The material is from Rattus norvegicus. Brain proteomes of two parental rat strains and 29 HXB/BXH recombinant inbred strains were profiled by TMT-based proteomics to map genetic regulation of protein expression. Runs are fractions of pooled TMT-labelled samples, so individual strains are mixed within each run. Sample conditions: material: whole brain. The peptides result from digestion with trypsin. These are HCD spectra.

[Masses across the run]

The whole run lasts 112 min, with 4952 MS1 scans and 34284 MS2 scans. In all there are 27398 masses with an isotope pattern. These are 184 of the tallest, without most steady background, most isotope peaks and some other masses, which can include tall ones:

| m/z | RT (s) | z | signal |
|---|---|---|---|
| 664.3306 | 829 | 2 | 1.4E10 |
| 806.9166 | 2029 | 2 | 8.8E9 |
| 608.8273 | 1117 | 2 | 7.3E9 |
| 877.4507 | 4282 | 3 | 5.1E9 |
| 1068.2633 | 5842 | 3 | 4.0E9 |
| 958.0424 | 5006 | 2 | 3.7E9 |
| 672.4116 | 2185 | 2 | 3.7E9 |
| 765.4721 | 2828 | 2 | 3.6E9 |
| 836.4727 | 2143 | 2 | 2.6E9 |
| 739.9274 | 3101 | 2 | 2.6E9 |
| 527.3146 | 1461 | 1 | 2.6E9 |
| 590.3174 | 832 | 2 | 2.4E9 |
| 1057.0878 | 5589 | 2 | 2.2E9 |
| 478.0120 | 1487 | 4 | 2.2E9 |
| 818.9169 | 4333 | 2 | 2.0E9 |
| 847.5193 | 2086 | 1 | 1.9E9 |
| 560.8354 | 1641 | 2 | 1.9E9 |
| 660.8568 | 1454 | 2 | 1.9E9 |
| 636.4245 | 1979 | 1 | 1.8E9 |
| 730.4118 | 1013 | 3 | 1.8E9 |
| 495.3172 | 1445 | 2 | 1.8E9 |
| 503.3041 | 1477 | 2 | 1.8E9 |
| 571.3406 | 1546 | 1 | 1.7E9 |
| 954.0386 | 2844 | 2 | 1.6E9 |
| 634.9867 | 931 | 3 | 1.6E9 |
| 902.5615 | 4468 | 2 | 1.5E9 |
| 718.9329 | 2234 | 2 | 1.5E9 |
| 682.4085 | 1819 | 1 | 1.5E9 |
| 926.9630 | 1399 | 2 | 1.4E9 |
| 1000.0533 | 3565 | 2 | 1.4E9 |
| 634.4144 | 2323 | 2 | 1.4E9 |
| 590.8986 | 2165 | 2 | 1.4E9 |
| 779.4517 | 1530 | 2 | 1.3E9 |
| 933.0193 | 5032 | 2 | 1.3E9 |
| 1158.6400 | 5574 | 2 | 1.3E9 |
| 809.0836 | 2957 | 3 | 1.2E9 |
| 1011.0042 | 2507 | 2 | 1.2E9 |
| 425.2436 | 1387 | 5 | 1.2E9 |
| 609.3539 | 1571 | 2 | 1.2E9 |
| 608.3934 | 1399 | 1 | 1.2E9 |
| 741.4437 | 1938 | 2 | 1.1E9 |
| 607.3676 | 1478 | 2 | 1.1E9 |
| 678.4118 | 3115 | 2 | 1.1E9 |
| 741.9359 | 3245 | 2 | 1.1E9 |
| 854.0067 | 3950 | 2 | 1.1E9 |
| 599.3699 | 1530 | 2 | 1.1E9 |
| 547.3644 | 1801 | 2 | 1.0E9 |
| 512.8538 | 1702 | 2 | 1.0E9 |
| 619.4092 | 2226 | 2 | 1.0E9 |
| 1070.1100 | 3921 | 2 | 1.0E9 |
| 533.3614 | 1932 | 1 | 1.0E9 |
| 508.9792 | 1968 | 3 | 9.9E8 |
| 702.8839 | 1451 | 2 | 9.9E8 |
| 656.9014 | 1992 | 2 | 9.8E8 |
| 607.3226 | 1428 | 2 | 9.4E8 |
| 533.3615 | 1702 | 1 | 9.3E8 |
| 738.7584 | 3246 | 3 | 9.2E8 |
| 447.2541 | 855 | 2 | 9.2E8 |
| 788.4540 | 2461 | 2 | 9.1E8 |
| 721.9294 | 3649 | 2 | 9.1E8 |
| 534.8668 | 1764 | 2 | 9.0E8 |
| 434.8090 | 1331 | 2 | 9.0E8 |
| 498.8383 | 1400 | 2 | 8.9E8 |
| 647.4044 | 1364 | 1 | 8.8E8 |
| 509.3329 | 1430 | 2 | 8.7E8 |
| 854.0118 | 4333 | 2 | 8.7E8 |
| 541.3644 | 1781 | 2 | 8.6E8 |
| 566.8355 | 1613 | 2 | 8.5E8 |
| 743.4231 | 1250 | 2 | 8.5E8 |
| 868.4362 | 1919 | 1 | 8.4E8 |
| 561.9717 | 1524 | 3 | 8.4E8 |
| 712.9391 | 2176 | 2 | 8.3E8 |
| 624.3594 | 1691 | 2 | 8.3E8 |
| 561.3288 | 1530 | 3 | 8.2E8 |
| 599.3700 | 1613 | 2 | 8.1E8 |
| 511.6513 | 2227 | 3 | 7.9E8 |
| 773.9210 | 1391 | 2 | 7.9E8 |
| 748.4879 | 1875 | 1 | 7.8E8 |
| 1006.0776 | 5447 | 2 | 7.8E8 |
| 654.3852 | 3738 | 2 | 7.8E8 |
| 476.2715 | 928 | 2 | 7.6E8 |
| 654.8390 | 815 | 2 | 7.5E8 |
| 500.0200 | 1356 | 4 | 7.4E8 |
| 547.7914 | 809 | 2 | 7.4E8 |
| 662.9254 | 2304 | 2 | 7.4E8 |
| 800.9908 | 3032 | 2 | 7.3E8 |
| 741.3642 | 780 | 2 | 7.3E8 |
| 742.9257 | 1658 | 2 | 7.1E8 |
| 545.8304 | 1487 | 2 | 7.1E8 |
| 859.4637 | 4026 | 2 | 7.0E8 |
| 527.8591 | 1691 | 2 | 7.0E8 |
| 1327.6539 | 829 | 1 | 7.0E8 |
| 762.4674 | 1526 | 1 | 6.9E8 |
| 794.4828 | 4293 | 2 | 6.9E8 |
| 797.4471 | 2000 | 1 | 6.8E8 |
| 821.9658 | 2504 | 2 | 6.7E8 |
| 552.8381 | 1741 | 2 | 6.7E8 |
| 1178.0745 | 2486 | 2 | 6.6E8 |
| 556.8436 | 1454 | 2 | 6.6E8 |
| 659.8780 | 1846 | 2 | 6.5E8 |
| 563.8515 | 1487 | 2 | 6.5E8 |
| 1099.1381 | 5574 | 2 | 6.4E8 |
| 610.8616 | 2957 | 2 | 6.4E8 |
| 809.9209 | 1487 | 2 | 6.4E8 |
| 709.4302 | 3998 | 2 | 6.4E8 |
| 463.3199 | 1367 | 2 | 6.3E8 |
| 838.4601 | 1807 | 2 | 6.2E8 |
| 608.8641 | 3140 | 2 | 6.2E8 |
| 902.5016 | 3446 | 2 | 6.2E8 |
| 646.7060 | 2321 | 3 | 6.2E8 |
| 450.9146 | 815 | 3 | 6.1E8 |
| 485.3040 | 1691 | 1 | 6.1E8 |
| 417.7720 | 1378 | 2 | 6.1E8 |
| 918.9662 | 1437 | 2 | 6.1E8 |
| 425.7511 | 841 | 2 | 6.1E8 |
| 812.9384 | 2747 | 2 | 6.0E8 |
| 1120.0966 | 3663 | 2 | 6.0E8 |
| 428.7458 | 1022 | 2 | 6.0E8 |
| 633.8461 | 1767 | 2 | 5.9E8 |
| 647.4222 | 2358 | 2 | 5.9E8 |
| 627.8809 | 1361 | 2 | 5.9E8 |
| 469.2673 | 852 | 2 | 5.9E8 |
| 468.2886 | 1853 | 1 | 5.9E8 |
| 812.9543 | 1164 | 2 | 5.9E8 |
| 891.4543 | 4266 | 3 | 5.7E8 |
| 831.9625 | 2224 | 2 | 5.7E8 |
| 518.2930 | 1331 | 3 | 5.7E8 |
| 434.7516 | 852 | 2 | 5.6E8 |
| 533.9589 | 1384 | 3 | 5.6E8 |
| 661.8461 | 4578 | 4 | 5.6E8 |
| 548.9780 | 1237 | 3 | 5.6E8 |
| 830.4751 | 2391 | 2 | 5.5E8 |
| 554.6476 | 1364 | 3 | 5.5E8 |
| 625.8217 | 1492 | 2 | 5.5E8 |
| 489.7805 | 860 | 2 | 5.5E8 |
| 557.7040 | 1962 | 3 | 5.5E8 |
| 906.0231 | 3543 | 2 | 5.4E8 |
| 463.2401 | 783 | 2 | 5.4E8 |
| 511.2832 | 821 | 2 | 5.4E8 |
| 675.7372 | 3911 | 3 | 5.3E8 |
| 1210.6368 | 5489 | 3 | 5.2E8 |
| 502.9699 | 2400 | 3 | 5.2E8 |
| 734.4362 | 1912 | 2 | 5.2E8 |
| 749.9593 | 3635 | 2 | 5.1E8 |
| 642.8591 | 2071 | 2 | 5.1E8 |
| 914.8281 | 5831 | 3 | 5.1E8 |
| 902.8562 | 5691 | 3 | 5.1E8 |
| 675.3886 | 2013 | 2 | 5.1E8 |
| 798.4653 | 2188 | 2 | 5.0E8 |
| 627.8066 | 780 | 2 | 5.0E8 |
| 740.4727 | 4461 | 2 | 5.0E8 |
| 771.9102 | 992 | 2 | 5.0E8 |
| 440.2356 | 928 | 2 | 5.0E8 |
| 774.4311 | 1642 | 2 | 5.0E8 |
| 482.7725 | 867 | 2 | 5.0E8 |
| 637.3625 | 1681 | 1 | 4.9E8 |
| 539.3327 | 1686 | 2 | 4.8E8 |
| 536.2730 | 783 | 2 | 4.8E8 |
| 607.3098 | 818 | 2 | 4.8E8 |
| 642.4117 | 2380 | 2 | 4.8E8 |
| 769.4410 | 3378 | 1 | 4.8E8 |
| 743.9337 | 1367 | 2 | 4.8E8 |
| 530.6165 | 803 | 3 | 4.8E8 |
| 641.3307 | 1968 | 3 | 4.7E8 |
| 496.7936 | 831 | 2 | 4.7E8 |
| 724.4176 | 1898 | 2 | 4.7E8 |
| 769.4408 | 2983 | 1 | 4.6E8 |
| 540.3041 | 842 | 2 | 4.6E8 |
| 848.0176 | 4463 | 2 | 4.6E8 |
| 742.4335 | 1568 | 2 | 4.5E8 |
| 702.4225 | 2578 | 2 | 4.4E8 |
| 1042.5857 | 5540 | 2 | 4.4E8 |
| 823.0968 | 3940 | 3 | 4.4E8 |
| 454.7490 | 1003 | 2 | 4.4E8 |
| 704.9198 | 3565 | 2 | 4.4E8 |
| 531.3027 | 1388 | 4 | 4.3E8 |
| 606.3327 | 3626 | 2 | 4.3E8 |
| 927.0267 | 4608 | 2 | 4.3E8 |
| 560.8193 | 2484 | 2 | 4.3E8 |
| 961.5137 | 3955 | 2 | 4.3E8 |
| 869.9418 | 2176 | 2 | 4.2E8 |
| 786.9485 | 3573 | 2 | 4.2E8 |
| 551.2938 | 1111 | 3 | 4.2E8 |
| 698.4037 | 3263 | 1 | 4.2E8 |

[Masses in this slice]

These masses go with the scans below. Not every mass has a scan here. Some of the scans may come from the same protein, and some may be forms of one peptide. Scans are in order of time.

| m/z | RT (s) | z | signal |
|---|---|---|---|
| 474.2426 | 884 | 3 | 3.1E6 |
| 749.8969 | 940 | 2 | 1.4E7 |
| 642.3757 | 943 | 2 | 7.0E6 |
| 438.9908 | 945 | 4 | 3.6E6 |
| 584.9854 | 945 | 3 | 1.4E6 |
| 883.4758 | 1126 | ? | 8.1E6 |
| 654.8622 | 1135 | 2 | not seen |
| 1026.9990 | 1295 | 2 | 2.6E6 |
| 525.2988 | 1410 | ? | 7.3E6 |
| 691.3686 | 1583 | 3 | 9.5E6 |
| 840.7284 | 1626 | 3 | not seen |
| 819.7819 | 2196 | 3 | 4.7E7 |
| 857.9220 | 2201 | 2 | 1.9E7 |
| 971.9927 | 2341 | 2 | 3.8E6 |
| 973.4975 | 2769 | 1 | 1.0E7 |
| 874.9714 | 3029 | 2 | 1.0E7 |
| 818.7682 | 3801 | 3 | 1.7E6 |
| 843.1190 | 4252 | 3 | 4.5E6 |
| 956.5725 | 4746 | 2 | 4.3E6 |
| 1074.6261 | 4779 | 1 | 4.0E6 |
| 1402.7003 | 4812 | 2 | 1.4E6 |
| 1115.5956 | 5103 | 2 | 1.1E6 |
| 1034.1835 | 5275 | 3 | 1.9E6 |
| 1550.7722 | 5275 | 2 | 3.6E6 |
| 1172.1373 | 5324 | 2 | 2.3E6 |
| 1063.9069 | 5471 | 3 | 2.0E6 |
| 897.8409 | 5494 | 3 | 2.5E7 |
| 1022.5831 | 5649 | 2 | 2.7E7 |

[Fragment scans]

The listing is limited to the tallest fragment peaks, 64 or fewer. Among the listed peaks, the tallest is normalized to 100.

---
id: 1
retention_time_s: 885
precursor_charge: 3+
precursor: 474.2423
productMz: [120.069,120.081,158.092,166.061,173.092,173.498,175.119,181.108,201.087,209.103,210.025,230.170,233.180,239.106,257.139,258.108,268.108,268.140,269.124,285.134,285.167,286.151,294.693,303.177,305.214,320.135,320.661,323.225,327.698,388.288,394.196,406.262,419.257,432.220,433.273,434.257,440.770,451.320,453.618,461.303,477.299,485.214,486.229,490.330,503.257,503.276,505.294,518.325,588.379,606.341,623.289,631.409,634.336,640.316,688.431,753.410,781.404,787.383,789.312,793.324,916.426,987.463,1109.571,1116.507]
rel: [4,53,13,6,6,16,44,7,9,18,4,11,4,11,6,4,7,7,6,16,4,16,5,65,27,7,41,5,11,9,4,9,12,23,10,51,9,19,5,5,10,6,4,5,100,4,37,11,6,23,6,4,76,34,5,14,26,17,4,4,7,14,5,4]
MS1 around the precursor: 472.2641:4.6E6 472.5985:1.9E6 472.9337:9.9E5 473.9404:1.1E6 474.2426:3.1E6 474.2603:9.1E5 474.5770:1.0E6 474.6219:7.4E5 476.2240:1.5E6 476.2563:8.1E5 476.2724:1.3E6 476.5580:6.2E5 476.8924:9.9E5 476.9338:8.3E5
Matched peaks: immonium F 120.081 | y1-NH3 158.092 | int(AE-CO) 173.092 | y1 175.119 | int(HA-CO) 181.108 | int(AE) 201.087 | int(HA) 209.103 | int(FH-CO) 257.139 | int(EQ) 258.108 | int(FH) 285.134 | y2-H2O 285.167 | y2-NH3 286.151 | y2 303.177 | tag ion 305.214 | y5^2+ 320.661 | y6^2+ 394.196 | a1 406.262 | y3 432.220 | b1 434.257 | a2 477.299 | int(AEFH) 485.214 | y4-NH3 486.229 | y4 503.257 | b2 505.294 | a3 606.341 | y5-NH3 623.289 | b3 634.336 | y5 640.316 | a4 753.410 | b4 781.404 | y6 787.383 | y7 916.426 | y8 987.463
Peptide: [+304.2071]-EAEFHAEQR (secure)

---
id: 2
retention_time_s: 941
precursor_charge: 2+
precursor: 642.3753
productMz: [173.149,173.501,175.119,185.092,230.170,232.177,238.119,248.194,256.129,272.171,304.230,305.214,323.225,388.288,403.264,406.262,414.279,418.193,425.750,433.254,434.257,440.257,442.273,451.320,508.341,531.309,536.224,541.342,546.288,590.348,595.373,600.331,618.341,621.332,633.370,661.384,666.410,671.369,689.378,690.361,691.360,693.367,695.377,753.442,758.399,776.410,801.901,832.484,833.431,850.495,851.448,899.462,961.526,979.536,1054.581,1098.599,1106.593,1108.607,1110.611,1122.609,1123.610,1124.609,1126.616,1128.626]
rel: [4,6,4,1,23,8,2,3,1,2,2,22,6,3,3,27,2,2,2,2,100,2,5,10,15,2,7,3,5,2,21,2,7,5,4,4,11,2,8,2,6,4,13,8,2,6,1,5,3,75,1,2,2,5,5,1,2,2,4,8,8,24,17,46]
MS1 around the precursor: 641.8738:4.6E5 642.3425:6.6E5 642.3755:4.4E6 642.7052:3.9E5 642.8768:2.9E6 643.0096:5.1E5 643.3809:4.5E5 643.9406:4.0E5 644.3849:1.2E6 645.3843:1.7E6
Matched peaks: int(PS) 185.092 | int(PSA-H2O) 238.119 | int(PSA) 256.129 | tag ion 305.214 | a1 406.262 | y6^2+ 425.750 | b1 434.257 | y1 451.320 | y2 508.341 | b2 531.309 | a3 590.348 | y3 595.373 | b3-H2O 600.331 | b3 618.341 | precursor-H2O^2+ 633.370 | a4 661.384 | y4 666.410 | b4-H2O 671.369 | b4 689.378 | y5 753.442 | b5-H2O 758.399 | b5 776.410 | y6-H2O 832.484 | b6 833.431 | y6 850.495
Peptide: [+304.2071]-EPSASGK[+304.2071] (secure)

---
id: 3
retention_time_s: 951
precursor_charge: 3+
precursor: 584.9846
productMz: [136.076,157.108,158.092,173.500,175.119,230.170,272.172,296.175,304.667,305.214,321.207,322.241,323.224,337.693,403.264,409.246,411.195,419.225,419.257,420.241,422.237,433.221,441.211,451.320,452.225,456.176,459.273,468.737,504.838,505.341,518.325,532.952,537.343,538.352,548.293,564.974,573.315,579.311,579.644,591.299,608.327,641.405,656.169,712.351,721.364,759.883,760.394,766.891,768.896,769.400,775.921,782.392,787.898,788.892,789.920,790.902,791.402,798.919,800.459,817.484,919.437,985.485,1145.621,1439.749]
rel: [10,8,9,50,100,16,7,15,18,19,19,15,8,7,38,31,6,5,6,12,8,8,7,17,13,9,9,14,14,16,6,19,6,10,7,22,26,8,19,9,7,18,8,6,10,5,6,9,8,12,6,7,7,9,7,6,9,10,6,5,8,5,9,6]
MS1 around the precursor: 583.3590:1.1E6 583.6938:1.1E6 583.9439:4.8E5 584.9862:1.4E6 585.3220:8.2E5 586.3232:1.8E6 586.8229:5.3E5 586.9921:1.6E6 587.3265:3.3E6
Matched peaks: immonium Y 136.076 | y1-H2O 157.108 | y1-NH3 158.092 | y1 175.119 | y4^2+ 304.667 | tag ion 305.214 | b4^2+ 409.246 | y7^2+ 468.737 | b7^2+ 573.315 | precursor-NH3^3+ 579.311 | y4-NH3 591.299 | y4 608.327 | b10^2+ 789.920 | b4-NH3 800.459 | b4 817.484 | y7-NH3 919.437 | b7 1145.621
Peptide: [+304.2071]-LRQDVNDYNRR (probable)

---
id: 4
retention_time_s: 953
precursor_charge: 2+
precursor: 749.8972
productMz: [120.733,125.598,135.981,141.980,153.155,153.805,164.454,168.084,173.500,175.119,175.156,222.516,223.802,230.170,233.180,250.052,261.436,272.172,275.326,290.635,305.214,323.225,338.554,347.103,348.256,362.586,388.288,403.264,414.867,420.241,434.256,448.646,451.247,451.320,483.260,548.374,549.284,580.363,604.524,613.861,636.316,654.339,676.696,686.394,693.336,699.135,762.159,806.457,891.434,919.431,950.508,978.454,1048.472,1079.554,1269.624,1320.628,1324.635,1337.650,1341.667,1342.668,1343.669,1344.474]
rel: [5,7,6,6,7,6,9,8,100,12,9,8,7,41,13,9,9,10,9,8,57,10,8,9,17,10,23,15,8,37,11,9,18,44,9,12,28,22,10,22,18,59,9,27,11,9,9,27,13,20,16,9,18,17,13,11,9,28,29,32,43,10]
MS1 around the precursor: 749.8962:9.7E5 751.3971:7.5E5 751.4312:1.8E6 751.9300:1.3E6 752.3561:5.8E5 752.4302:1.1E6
Matched peaks: tag ion 305.214 | b1 420.241 | y1 451.320 | b2 549.284 | y2 580.363 | b3 636.316 | b4 693.336 | y4 806.457 | a6 891.434 | b6 919.431 | y6 950.508 | b7 1048.472 | y7 1079.554
Peptide: [+304.2071]-DESGPEEK[+304.2071] (secure)

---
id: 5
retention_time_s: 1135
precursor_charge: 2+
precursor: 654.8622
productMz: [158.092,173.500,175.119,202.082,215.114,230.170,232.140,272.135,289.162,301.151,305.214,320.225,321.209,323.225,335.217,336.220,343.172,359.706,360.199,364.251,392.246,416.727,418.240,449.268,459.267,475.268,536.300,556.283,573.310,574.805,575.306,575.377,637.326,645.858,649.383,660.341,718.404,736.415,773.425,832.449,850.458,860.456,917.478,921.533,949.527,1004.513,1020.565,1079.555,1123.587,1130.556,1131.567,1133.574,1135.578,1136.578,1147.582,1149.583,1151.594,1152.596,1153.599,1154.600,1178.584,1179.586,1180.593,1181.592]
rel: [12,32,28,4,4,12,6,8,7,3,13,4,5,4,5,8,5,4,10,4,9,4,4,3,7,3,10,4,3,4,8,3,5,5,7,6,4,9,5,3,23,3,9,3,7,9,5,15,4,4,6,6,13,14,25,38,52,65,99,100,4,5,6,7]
Matched peaks: y1-NH3 158.092 | y1 175.119 | y2-NH3 215.114 | y2 232.140 | y3-NH3 272.135 | y3 289.162 | int(SNV) 301.151 | tag ion 305.214 | y4-NH3 343.172 | y4 360.199 | a1 364.251 | b1 392.246 | b2 449.268 | y5 459.267 | b3 536.300 | y6-NH3 556.283 | y6 573.310 | precursor-H2O^2+ 645.858 | b4 649.383 | y7 660.341 | b5-H2O 718.404 | b5 736.415 | y8 773.425 | b6-H2O 832.449 | b6 850.458 | y9 860.456 | y10 917.478 | a7 921.533 | b7 949.527 | b8 1020.565
Peptide: [+304.2071]-SGSLSNVAGGR (secure)

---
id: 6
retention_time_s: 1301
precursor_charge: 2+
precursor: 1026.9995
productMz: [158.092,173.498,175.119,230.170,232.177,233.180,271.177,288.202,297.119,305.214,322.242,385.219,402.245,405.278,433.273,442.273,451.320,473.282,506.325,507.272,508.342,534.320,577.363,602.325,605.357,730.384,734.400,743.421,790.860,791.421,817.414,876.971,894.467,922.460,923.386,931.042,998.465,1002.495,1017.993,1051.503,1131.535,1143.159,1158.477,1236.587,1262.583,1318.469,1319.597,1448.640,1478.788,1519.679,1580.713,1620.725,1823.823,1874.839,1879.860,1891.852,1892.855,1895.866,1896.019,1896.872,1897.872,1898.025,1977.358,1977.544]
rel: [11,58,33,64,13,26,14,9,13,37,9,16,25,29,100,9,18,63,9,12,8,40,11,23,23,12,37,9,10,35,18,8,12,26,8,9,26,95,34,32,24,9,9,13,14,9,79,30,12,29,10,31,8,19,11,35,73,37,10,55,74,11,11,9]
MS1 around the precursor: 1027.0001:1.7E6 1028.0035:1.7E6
Matched peaks: y1-NH3 158.092 | y1 175.119 | y2-NH3 271.177 | y2 288.202 | tag ion 305.214 | y4-NH3 385.219 | y4 402.245 | a1 405.278 | b1 433.273 | y5 473.282 | a2 506.325 | b2 534.320 | a3 577.363 | y6 602.325 | b3 605.357 | y7 730.384 | b4 734.400 | b5 791.421 | y8 817.414 | a6 894.467 | b6 922.460 | y10 1002.495 | precursor-H2O^2+ 1017.993 | b7 1051.503 | y11 1131.535 | b9 1236.587 | y12 1262.583 | y13 1319.597 | y14 1448.640 | y15 1519.679 | b12 1580.713 | y16 1620.725
Peptide: [+304.2071]-QTAEGMEGQSQEAGGLR (secure)

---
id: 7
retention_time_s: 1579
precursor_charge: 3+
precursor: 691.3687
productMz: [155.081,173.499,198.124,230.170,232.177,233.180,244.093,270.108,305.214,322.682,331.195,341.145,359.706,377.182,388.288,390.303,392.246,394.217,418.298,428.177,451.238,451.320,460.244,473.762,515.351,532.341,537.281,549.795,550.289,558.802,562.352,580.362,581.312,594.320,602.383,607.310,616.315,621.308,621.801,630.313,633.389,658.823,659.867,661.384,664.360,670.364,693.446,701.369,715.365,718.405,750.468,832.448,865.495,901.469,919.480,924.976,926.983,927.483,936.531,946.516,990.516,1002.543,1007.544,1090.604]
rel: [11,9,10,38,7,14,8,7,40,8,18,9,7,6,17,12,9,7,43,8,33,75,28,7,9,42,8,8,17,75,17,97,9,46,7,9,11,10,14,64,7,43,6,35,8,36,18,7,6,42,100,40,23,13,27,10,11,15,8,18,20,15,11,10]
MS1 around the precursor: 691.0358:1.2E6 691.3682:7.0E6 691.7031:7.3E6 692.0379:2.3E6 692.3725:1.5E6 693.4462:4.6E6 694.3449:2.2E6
Matched peaks: int(NE) 244.093 | tag ion 305.214 | a1 390.303 | b1 418.298 | y1 451.320 | b2 532.341 | y2-H2O 562.352 | y2 580.362 | a3 633.389 | b3 661.384 | y3 693.446 | b4 718.405 | y4 750.468 | b5 832.448 | b6-H2O 901.469 | b6 919.480 | b7 990.516
Peptide: [+304.2071]-LNEGNSAM[+15.9949]ANGIEK[+304.2071] (secure)

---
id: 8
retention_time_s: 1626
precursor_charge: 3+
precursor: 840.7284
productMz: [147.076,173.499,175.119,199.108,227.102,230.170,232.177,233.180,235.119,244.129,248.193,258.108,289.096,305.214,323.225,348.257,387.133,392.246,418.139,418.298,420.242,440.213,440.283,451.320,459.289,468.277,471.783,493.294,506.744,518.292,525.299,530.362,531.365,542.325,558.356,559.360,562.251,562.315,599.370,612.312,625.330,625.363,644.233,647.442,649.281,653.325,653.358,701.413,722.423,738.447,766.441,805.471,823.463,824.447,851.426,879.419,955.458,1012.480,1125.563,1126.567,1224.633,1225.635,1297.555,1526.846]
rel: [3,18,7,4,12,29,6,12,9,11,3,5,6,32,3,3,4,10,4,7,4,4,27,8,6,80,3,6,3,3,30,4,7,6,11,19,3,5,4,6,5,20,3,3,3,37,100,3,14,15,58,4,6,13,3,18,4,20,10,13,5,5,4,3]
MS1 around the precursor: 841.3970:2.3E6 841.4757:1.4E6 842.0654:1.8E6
Matched peaks: y1 175.119 | tag ion 305.214 | b1 392.246 | b2 493.294 | y9^2+ 506.744 | y4 518.292 | a3 625.330 | b3 653.325 | a5 851.426 | b5 879.419 | y8 955.458 | y9 1012.480 | y10 1125.563 | y10 M+1 1126.567 | y11 1224.633 | y11 M+1 1225.635
Peptide: [+304.2071]-STC[+57.0215]PEC[+57.0215]QEVIGGENHTLER (secure)

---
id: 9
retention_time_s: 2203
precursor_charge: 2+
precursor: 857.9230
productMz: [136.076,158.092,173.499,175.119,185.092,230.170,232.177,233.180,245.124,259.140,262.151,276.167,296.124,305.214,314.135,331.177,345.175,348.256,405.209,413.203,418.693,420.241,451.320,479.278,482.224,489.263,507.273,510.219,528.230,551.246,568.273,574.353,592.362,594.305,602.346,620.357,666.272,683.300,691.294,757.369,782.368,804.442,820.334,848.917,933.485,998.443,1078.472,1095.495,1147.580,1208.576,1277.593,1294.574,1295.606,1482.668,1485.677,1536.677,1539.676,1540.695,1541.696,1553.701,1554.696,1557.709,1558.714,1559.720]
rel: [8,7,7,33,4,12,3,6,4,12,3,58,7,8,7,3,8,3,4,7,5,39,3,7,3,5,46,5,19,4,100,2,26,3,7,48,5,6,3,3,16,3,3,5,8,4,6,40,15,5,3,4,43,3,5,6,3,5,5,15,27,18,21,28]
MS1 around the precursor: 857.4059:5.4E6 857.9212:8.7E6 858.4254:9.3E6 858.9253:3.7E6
Matched peaks: immonium Y 136.076 | y1-NH3 158.092 | y1 175.119 | int(PS) 185.092 | y2-NH3 259.140 | y2 276.167 | int(PSE-H2O) 296.124 | tag ion 305.214 | int(PSE) 314.135 | y3 405.209 | int(PSEV) 413.203 | b1 420.241 | a2 479.278 | b2-H2O 489.263 | b2 507.273 | int(PSEVD) 528.230 | y4-NH3 551.246 | y4 568.273 | a3 592.362 | b3-H2O 602.346 | b3 620.357 | y5-NH3 666.272 | y5 683.300 | int(PSEVDY) 691.294 | y6 782.368 | b5 804.442 | precursor-H2O^2+ 848.917 | b6 933.485 | y8 998.443 | y9-NH3 1078.472 | y9 1095.495 | b8 1147.580 | y10 1208.576 | y11-H2O 1277.593 | y11 1295.606
Peptide: [+304.2071]-DSIPSEVDYETR (secure)

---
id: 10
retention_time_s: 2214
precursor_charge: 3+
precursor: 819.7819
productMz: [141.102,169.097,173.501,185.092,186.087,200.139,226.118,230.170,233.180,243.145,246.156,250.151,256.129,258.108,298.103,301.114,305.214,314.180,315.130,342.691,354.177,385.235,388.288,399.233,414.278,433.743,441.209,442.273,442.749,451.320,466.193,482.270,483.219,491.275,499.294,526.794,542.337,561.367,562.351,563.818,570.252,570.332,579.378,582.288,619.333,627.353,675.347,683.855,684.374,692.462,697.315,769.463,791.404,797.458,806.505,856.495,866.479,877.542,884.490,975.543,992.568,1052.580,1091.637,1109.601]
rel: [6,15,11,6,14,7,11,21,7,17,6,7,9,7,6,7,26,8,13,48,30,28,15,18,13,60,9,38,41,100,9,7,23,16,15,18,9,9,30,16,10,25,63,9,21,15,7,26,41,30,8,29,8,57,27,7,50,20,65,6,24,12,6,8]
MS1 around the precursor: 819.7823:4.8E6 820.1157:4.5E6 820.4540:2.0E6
Matched peaks: int(PA-CO) 141.102 | int(PA) 169.097 | int(SP) 185.092 | int(GQ) 186.087 | int(PAG) 226.118 | b2^2+ 250.151 | int(SPA) 256.129 | int(QE) 258.108 | int(DAN) 301.114 | tag ion 305.214 | b4^2+ 314.180 | int(GQE) 315.130 | b5^2+ 342.691 | int(PAGQ) 354.177 | b6^2+ 399.233 | a1 414.278 | b7-H2O^2+ 433.743 | b1 442.273 | b7^2+ 442.749 | y1 451.320 | b8-H2O^2+ 482.270 | int(PAGQE) 483.219 | b8^2+ 491.275 | b2 499.294 | b9^2+ 526.794 | a3 542.337 | y2-H2O 561.367 | y2-NH3 562.351 | b3 570.332 | y2 579.378 | int(PAGQEV) 582.288 | b11^2+ 619.333 | b4 627.353 | b12-NH3^2+ 675.347 | b12^2+ 683.855 | b5 684.374 | y3 692.462 | a6 769.463 | b6 797.458 | y4 806.505 | a7 856.495 | b7-H2O 866.479 | y5 877.542 | b7 884.490 | y6-NH3 975.543 | y6 992.568 | b9 1052.580 | y7 1091.637 | b10 1109.601
Peptide: [+304.2071]-HGAGGISPAGQEVDANLQK[+304.2071] (secure)

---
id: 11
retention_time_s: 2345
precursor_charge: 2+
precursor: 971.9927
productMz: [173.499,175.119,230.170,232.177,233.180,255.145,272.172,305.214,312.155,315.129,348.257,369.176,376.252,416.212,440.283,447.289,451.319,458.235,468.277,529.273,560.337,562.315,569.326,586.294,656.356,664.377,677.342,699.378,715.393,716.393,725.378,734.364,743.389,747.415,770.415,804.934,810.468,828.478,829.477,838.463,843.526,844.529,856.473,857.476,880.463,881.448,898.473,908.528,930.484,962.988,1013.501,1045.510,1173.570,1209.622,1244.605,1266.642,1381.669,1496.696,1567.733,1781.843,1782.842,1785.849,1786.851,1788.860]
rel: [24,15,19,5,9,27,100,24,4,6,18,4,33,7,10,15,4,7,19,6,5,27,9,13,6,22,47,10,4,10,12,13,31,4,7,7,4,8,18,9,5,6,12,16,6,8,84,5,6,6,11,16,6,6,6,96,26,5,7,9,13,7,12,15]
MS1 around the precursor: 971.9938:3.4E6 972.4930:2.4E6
Matched peaks: y1 175.119 | y2-NH3 255.145 | y2 272.172 | tag ion 305.214 | int(PVD) 312.155 | int(DQA) 315.129 | a1 348.257 | int(DGPV) 369.176 | b1 376.252 | b2 447.289 | y4 458.235 | y5 529.273 | b3 562.315 | y6 586.294 | b4 677.342 | y7 699.378 | b5 734.364 | y8 770.415 | y9-H2O 880.463 | y9-NH3 881.448 | y9 898.473 | b7 930.484 | precursor-H2O^2+ 962.988 | y10 1013.501 | b8 1045.510 | b9 1173.570 | y12 1209.622 | b10 1244.605 | y13 1266.642 | y14 1381.669 | y15 1496.696 | y16 1567.733
Peptide: [+304.2071]-AADDGPVDQALGAGEPR (secure)

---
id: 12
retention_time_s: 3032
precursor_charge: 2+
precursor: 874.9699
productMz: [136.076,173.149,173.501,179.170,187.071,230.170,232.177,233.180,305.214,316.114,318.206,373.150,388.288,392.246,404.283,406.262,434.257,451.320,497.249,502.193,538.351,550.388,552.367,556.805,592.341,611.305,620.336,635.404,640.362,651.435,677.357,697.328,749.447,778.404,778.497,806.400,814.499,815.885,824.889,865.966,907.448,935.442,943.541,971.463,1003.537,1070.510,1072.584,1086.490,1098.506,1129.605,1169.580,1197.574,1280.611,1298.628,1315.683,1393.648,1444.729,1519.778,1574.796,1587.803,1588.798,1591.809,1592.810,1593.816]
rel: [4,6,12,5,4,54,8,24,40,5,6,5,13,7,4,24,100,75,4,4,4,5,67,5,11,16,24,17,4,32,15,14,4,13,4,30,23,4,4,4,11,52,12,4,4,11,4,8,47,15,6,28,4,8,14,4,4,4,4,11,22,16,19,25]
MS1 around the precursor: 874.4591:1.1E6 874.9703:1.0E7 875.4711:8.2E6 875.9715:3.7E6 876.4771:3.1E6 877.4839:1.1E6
Matched peaks: immonium Y 136.076 | int(GE) 187.071 | tag ion 305.214 | int(GEE) 316.114 | int(WGE) 373.150 | a1 406.262 | b1 434.257 | y1 451.320 | int(WGEE) 502.193 | y2 552.367 | a2 592.341 | b2 620.336 | y3 651.435 | b3 677.357 | a4 778.404 | b4 806.400 | y4 814.499 | precursor-H2O^2+ 865.966 | a5 907.448 | b5 935.442 | y5 943.541 | a6 1070.510 | y6 1072.584 | b6 1098.506 | y7 1129.605 | a7 1169.580 | b7 1197.574 | b8-H2O 1280.611 | b8 1298.628 | y8 1315.683
Peptide: [+304.2071]-EWGEEYVTK[+304.2071] (secure)

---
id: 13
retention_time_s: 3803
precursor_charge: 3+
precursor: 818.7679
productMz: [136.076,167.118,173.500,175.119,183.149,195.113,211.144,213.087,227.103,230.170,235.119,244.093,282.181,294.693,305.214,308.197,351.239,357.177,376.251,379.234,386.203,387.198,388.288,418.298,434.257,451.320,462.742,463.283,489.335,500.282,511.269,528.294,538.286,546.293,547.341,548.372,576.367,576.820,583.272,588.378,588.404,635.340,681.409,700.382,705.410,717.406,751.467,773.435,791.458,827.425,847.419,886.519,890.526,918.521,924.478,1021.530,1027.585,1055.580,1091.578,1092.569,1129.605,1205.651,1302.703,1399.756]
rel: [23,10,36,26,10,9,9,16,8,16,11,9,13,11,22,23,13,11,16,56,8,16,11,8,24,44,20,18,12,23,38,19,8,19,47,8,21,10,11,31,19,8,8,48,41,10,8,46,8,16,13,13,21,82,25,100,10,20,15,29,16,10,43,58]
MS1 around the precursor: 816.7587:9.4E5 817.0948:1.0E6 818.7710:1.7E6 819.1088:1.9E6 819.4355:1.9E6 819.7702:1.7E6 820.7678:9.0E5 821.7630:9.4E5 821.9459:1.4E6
Matched peaks: immonium Y 136.076 | y2^2+ 294.693 | tag ion 305.214 | int(LQD) 357.177 | b1 434.257 | y1 451.320 | y6^2+ 546.293 | b2 547.341 | int(PELQD) 583.272 | y2 588.378 | b4 773.435 | b5 886.519 | y6 1091.578 | b7 1129.605
Peptide: [+304.2071]-ELPELQDYAPDYQHK[+304.2071] (secure)
Apparently also in the isolation window: [+304.2071]-ASLENVHPPIAPPPTEIPDR/3 at m/z 818.78, with y1 175.119 | y3 387.198 | b2 463.283 | y4 500.282 | b3 576.367 | b4 705.410 | y7 827.425 | b6 918.521 | y8 924.478 | y9 1021.530 | b7 1055.580 | y10 1092.569 | y11 1205.651 | y12 1302.703 | y13 1399.756

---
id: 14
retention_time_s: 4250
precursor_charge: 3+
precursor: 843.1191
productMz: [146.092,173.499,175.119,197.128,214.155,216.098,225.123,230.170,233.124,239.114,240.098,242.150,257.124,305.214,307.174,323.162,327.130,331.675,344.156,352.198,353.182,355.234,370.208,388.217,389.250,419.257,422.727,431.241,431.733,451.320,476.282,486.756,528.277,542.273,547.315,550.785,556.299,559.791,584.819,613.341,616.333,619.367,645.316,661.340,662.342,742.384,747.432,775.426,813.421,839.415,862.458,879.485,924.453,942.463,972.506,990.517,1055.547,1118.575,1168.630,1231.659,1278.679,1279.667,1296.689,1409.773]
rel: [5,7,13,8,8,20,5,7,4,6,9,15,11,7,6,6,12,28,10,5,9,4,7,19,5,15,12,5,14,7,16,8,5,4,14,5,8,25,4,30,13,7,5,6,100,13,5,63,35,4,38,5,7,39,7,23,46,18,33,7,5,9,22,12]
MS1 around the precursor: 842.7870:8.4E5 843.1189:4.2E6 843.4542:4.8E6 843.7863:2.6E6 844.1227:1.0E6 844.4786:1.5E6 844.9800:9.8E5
Matched peaks: y1 175.119 | int(QL-CO) 214.155 | int(SQ) 216.098 | int(QL) 242.150 | int(QQ) 257.124 | tag ion 305.214 | y5^2+ 307.174 | int(SQQ) 344.156 | int(LQL) 355.234 | int(QQL) 370.208 | y3 389.250 | b1 419.257 | y4 476.282 | y9^2+ 528.277 | b2 547.315 | y10^2+ 584.819 | y5 613.341 | b3-NH3 645.316 | b3 662.342 | y6 742.384 | a4 747.432 | b4 775.426 | y7 813.421 | b5 862.458 | y8-H2O 924.453 | y8 942.463 | b6-H2O 972.506 | b6 990.517 | y9 1055.547 | b7 1118.575 | y10 1168.630 | b8 1231.659 | y11-H2O 1278.679 | y11-NH3 1279.667 | y11 1296.689 | y12 1409.773
Peptide: [+304.2071]-NQDLSQQLQLLEAEHSTLR (secure)

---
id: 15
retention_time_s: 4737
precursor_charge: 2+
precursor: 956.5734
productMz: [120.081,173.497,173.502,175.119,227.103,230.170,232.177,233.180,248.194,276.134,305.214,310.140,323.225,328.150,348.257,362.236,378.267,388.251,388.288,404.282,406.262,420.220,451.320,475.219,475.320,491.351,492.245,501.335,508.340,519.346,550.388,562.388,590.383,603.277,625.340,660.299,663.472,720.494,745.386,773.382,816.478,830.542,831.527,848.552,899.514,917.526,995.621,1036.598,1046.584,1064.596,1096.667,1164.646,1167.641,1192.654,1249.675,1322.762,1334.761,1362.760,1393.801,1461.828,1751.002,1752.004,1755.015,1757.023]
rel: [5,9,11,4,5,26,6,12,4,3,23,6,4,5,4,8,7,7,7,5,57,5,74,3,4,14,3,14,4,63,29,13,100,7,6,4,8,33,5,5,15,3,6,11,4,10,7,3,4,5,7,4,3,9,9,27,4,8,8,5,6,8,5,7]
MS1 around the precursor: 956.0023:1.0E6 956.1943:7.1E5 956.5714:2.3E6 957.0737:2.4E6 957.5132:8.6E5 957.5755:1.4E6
Matched peaks: immonium F 120.081 | int(PE) 227.103 | int(FQ) 276.134 | tag ion 305.214 | int(PET-H2O) 310.140 | int(PET) 328.150 | a1 378.267 | b1 406.262 | y1 451.320 | int(PETF) 475.219 | a2 491.351 | b2-H2O 501.335 | b2 519.346 | y2 550.388 | a3 562.388 | b3 590.383 | int(PETFQ) 603.277 | int(PETFQG) 660.299 | y3 663.472 | y4 720.494 | b5 816.478 | y5-NH3 831.527 | y5 848.552 | b6-H2O 899.514 | b6 917.526 | y6 995.621 | a7 1036.598 | b7-H2O 1046.584 | b7 1064.596 | y7 1096.667 | b8 1192.654 | b9 1249.675 | y9 1322.762 | a10 1334.761 | b10 1362.760 | y10 1393.801 | b11 1461.828
Peptide: [+304.2071]-TLAPETFQGLVK[+304.2071] (secure)

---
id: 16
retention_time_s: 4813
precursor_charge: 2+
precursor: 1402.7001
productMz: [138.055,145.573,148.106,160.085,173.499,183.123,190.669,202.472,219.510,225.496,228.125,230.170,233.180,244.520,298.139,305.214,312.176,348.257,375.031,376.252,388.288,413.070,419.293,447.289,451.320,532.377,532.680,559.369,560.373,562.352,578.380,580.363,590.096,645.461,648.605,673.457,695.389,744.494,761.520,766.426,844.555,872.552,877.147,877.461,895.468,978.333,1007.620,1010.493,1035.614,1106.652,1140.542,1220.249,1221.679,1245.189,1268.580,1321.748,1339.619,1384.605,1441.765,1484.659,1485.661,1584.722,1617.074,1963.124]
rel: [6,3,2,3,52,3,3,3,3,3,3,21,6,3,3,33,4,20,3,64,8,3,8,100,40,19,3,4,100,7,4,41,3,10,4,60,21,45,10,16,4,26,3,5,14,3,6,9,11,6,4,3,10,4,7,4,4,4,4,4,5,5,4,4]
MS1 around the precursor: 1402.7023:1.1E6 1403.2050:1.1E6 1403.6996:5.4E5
Matched peaks: tag ion 305.214 | a1 348.257 | b1 376.252 | a2 419.293 | b2 447.289 | y1 451.320 | a3 532.377 | b3 560.373 | y2-H2O 562.352 | y2 580.363 | a4 645.461 | b4 673.457 | y3 695.389 | b5 744.494 | y4 766.426 | a6 844.555 | b6 872.552 | y5-H2O 877.461 | y5 895.468 | a7 1007.620 | y6 1010.493 | b7 1035.614 | b8 1106.652 | b9 1221.679 | y8 1268.580 | y10 1484.659 | y10 M+1 1485.661
Peptide: [+304.2071]-AALLAQYADVTDEEDEADEK[+304.2071] (secure)

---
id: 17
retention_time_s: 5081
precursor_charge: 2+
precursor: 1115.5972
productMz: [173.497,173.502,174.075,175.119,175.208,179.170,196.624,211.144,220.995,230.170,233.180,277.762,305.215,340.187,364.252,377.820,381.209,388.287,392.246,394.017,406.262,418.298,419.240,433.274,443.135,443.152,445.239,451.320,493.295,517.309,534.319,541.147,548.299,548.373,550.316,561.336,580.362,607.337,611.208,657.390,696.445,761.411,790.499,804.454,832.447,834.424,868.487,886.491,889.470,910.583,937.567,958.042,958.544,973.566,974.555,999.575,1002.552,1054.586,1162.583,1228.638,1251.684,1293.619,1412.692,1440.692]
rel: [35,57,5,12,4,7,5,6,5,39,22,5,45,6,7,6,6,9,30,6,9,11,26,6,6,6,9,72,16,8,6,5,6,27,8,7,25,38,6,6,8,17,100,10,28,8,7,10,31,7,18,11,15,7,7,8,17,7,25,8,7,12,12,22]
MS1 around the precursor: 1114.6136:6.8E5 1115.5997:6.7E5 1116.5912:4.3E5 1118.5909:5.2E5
Matched peaks: int(PL) 211.144 | tag ion 305.215 | int(PLE) 340.187 | a1 364.252 | b1 392.246 | y1 451.320 | b2 493.295 | b3 550.316 | y2 580.362 | b4 607.337 | b6 761.411 | y4 790.499 | a7 804.454 | b7 832.447 | b8 889.470 | y5 937.567 | a9 974.555 | b9 1002.552 | b10 1162.583 | y7 1228.638 | b11 1293.619 | a12 1412.692 | b12 1440.692
Peptide: [+304.2071]-STGGPGAGLC[+57.0215]MFPLEK[+304.2071] (secure)

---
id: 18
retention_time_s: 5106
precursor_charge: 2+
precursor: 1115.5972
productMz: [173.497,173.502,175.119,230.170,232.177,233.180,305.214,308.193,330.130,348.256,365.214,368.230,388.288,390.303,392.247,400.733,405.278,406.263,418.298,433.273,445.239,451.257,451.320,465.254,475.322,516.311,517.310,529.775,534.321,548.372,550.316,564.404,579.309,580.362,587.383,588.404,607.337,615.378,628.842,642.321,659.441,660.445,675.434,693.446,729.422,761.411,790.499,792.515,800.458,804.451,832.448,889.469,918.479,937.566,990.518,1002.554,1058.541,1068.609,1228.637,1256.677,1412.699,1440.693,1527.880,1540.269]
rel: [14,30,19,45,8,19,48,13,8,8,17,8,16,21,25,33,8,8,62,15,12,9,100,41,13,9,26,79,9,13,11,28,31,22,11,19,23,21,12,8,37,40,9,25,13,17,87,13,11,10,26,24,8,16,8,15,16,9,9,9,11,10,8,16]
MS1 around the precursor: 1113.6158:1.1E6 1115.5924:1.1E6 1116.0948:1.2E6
The same precursor as scan 17 and at about the same time. Recurring here: scan 17's b8, b9, b12, y1, y2, y4, y5 and y7.
Matched peaks: tag ion 305.214 | b1 392.247 | y1 451.320 | b3 550.316 | y2 580.362 | b4 607.337 | y3-H2O 675.434 | y3 693.446 | b6 761.411 | y4 790.499 | a7 804.451 | b7 832.448 | b8 889.469 | y5 937.566 | b9 1002.554 | y6 1068.609 | y7 1228.637 | a12 1412.699 | b12 1440.693
Peptide: [+304.2071]-STGGPGAGLC[+57.0215]MFPLEK[+304.2071] (secure)

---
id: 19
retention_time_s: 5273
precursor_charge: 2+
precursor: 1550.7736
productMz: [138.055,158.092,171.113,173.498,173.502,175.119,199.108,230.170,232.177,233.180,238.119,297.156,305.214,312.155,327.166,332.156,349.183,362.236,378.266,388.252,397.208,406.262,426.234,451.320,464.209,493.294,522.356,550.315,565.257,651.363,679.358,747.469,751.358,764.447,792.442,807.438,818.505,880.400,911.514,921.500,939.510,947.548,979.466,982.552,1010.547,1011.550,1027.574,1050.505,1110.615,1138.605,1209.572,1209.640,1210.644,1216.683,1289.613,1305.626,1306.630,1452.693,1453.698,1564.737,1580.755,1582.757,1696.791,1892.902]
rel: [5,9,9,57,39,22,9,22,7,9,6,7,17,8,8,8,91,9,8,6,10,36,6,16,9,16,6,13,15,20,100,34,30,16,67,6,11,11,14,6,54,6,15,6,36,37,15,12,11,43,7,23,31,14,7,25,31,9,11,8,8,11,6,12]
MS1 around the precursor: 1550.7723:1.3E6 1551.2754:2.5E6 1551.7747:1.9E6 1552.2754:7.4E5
Matched peaks: y1-NH3 158.092 | int(AV) 171.113 | y1 175.119 | int(QAP) 297.156 | tag ion 305.214 | int(PVD) 312.155 | int(PGTA) 327.166 | y3-NH3 332.156 | y3 349.183 | a1 378.266 | b1 406.262 | int(PGTAV) 426.234 | y4 464.209 | b2 493.294 | b3 550.315 | y5 565.257 | a4 651.363 | b4 679.358 | y7 751.358 | a5 764.447 | b5 792.442 | y8 880.400 | a6 911.514 | b6-H2O 921.500 | b6 939.510 | y9 979.466 | a7 982.552 | b7 1010.547 | b7 M+1 1011.550 | y10 1050.505 | a8 1110.615 | b8 1138.605 | b9 1209.640 | b9 M+1 1210.644 | y13 1305.626 | y13 M+1 1306.630 | y14 1452.693 | y14 M+1 1453.698 | y15 1580.755
Peptide: [+304.2071]-TSGELFAQAPVDQFPGTAVESVTDSSR (secure)

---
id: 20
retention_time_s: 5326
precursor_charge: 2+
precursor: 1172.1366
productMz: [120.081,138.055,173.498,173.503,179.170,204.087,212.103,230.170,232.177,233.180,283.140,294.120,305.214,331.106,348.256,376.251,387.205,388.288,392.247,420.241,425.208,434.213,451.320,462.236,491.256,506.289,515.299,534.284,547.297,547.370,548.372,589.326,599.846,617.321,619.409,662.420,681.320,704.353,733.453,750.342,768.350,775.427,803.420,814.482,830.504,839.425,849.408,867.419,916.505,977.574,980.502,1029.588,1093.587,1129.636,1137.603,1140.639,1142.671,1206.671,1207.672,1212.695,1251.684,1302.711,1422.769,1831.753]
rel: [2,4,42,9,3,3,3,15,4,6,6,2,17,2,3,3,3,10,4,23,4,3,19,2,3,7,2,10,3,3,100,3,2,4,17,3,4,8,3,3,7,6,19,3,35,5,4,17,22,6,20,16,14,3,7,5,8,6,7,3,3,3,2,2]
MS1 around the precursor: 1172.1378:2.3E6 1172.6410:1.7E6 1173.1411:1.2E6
Matched peaks: immonium F 120.081 | int(PN) 212.103 | int(PNA) 283.140 | tag ion 305.214 | int(LIC[+57.0215]) 387.205 | a1 392.247 | b1 420.241 | y1 451.320 | a2 506.289 | b2 534.284 | y2 548.372 | b3-CH4SO 617.321 | y3 619.409 | b3 681.320 | b4-CH4SO 704.353 | y4 733.453 | b4-H2O 750.342 | b4 768.350 | b5-CH4SO 803.420 | y5 830.504 | a5 839.425 | b5-H2O 849.408 | b5 867.419 | b6-CH4SO 916.505 | y6 977.574 | b6 980.502 | b7-CH4SO 1029.588 | b7 1093.587 | y7 1137.603 | b8-CH4SO 1142.671 | b8 1206.671 | b8 M+1 1207.672 | b9-CH4SO 1302.711
Peptide: [+304.2071]-DNM[+15.9949]SVILIC[+57.0215]FPNAPK[+304.2071] (secure)

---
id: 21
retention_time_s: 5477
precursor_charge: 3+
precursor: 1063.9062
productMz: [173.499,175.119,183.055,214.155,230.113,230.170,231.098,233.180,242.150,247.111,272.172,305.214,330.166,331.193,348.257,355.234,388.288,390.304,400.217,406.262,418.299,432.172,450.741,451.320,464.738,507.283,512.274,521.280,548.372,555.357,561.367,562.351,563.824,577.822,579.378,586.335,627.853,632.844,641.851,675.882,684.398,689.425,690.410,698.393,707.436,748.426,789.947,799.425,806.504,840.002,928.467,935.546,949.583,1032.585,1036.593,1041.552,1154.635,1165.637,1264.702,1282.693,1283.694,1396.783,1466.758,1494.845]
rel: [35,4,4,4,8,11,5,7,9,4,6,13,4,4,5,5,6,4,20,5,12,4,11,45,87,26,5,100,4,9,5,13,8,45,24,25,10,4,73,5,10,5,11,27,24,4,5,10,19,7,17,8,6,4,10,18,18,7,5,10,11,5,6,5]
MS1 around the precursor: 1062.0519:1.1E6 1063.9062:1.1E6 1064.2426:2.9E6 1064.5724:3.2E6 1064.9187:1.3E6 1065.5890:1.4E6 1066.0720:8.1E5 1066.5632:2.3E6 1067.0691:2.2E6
Matched peaks: int(LQ-CO) 214.155 | int(TQ) 230.113 | int(ET) 231.098 | int(LQ) 242.150 | tag ion 305.214 | int(VET) 330.166 | int(LLQ) 355.234 | a1 390.304 | b4^2+ 400.217 | b1 418.299 | int(TQSD) 432.172 | y1 451.320 | b5^2+ 464.738 | b6-H2O^2+ 512.274 | b6^2+ 521.280 | b2 555.357 | y2-H2O 561.367 | y2-NH3 562.351 | b7^2+ 577.822 | y2 579.378 | b8-H2O^2+ 632.844 | b8^2+ 641.851 | b3 684.398 | y3-H2O 689.425 | y3-NH3 690.410 | b9^2+ 698.393 | y3 707.436 | b4 799.425 | y4 806.504 | b5 928.467 | y5 935.546 | y6 1036.593 | b6 1041.552 | b7 1154.635 | y7 1165.637 | y8 1264.702 | b8 1282.693 | b8 M+1 1283.694 | y10 1466.758 | b10 1494.845
Peptide: [+304.2071]-LHEDELLQLVTQSDVETEVQQK[+304.2071] (secure)

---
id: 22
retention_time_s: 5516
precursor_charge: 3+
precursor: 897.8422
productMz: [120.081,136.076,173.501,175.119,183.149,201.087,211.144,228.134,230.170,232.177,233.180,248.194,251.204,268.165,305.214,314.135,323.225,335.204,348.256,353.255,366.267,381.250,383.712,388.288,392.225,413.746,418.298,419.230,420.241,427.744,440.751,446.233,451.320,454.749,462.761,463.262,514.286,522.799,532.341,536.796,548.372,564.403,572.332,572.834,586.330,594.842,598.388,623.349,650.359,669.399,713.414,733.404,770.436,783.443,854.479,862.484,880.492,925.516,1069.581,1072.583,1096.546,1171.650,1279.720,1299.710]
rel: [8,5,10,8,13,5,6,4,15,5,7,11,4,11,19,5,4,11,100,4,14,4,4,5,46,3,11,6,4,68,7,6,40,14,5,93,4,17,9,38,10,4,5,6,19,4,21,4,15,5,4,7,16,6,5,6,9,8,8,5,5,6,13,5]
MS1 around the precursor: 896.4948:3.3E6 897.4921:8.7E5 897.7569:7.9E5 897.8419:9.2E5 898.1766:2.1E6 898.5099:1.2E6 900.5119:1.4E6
Matched peaks: immonium F 120.081 | int(IP-CO) 183.149 | int(IP) 211.144 | int(VQ) 228.134 | int(PIG) 268.165 | tag ion 305.214 | b3^2+ 335.204 | int(IPIG) 381.250 | b4-NH3^2+ 383.712 | b4^2+ 392.225 | b1 418.298 | b5-NH3^2+ 419.230 | b5^2+ 427.744 | y1 451.320 | b6-NH3^2+ 454.749 | b6^2+ 463.262 | b2 532.341 | b7^2+ 536.796 | b8^2+ 586.330 | y2 598.388 | b9^2+ 650.359 | b3 669.399 | y3 713.414 | y4 770.436 | b4 783.443 | b5 854.479 | b6 925.516 | y7 1069.581 | b7 1072.583 | b8 1171.650 | y9 1279.720 | b9 1299.710
Peptide: [+304.2071]-LNHNAAFVQIPIGLEGDFK[+304.2071] (secure)

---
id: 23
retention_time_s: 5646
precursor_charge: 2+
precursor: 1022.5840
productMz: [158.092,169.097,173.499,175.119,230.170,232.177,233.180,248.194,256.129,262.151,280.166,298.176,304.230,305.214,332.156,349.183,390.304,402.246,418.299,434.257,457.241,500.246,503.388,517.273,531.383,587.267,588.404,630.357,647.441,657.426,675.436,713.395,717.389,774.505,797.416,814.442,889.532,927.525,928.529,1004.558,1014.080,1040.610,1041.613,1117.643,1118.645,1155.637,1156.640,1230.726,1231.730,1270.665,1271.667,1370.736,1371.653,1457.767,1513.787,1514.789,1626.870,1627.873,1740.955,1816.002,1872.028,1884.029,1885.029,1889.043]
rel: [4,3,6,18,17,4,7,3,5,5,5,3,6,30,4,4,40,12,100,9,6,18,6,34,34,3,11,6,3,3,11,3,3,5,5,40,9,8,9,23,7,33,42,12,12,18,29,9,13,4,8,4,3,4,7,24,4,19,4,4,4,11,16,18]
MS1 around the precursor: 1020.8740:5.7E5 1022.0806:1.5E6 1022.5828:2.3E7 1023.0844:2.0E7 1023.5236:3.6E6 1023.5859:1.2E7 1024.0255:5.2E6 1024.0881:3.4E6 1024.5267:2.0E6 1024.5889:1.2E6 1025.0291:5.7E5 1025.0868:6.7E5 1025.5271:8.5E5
Matched peaks: y1-NH3 158.092 | int(PA) 169.097 | y1 175.119 | int(PAS) 256.129 | y2 262.151 | int(LPS-H2O) 280.166 | int(LPS) 298.176 | tag ion 305.214 | y3-NH3 332.156 | y3 349.183 | a1 390.304 | b1 418.299 | y5-NH3 500.246 | a2 503.388 | y5 517.273 | b2 531.383 | b3 588.404 | y6 630.357 | a4 647.441 | b4-H2O 657.426 | b4 675.436 | y7 717.389 | b5 774.505 | y8-NH3 797.416 | y8 814.442 | b6 889.532 | y9 927.525 | y9 M+1 928.529 | b7 1004.558 | precursor-NH3^2+ 1014.080 | y10 1040.610 | y10 M+1 1041.613 | b8 1117.643 | b8 M+1 1118.645 | y11 1155.637 | b9 1230.726 | b9 M+1 1231.730 | y12 1270.665 | y15 1513.787 | y16 1626.870
Peptide: [+304.2071]-LIGSVDDLLPSLPASSR (secure)

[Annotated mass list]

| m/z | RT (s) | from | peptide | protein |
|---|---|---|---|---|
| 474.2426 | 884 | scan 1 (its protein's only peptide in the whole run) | [+304.2071]-EAEFHAEQR | Unc79 (rests on one peptide) |
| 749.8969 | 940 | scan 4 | [+304.2071]-DESGPEEK[+304.2071] | Macrod2 |
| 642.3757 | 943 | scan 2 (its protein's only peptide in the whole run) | [+304.2071]-EPSASGK[+304.2071] | Dpp6 (or a close relative) (rests on one peptide) |
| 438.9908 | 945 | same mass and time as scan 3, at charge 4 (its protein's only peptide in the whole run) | [+304.2071]-LRQDVNDYNRR | Rnf170 (rests on one peptide) |
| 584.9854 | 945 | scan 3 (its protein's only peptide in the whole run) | [+304.2071]-LRQDVNDYNRR | Rnf170 (rests on one peptide) |
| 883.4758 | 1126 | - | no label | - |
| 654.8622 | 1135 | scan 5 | [+304.2071]-SGSLSNVAGGR | Caskin1 |
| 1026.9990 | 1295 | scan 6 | [+304.2071]-QTAEGMEGQSQEAGGLR | Macrod2 |
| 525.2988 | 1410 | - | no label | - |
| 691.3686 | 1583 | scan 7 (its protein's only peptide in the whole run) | [+304.2071]-LNEGNSAM[+15.9949]ANGIEK[+304.2071] | Septin9 (rests on one peptide) |
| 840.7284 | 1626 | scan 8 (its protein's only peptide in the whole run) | [+304.2071]-STC[+57.0215]PEC[+57.0215]QEVIGGENHTLER | Znfx1 (rests on one peptide) |
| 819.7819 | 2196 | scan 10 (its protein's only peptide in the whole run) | [+304.2071]-HGAGGISPAGQEVDANLQK[+304.2071] | Mtx3 (rests on one peptide) |
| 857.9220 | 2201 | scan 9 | [+304.2071]-DSIPSEVDYETR | Usp24 |
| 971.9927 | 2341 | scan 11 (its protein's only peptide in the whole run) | [+304.2071]-AADDGPVDQALGAGEPR | Kifbp (rests on one peptide) |
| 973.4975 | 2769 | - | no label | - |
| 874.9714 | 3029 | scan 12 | [+304.2071]-EWGEEYVTK[+304.2071] | Arhgef33 |
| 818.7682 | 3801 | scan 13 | [+304.2071]-ELPELQDYAPDYQHK[+304.2071] | Rtn4rl1 |
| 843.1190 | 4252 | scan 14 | [+304.2071]-NQDLSQQLQLLEAEHSTLR | Golgb1 |
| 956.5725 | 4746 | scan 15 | [+304.2071]-TLAPETFQGLVK[+304.2071] | Rtn4rl1 |
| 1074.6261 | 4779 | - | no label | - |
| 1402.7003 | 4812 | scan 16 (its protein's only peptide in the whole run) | [+304.2071]-AALLAQYADVTDEEDEADEK[+304.2071] | Ccdc43 (rests on one peptide) |
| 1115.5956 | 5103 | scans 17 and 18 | [+304.2071]-STGGPGAGLC[+57.0215]MFPLEK[+304.2071] | Plxnb2 |
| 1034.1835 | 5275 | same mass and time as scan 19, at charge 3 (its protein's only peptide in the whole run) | [+304.2071]-TSGELFAQAPVDQFPGTAVESVTDSSR | Necap2 (rests on one peptide) |
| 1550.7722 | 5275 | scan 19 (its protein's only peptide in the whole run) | [+304.2071]-TSGELFAQAPVDQFPGTAVESVTDSSR | Necap2 (rests on one peptide) |
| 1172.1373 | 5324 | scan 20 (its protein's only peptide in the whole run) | [+304.2071]-DNM[+15.9949]SVILIC[+57.0215]FPNAPK[+304.2071] | Ppm1a (rests on one peptide) |
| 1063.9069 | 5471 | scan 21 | [+304.2071]-LHEDELLQLVTQSDVETEVQQK[+304.2071] | Golgb1 |
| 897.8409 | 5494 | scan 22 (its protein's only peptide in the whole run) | [+304.2071]-LNHNAAFVQIPIGLEGDFK[+304.2071] | Gfm1 (rests on one peptide) |
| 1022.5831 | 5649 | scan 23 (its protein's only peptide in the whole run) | [+304.2071]-LIGSVDDLLPSLPASSR | Ptk2b (rests on one peptide) |

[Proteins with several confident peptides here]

- Scans 4 and 6: 2 peptides of Mono-ADP ribosylhydrolase 2 (Macrod2, A0A8I5ZYG2). These scans cover residues 291-315 of its 481 residues.
- Scans 13 and 15: 2 peptides of Reticulon-4 receptor-like 1 (Rtn4rl1, Q80WD0). These scans cover residues 115-126 and 377-391 of its 445 residues.
- Scans 14 and 21: 2 peptides of Golgin B1 (Golgb1, G3V6A8). These scans cover residues 238-259 and 295-313 of its 3228 residues.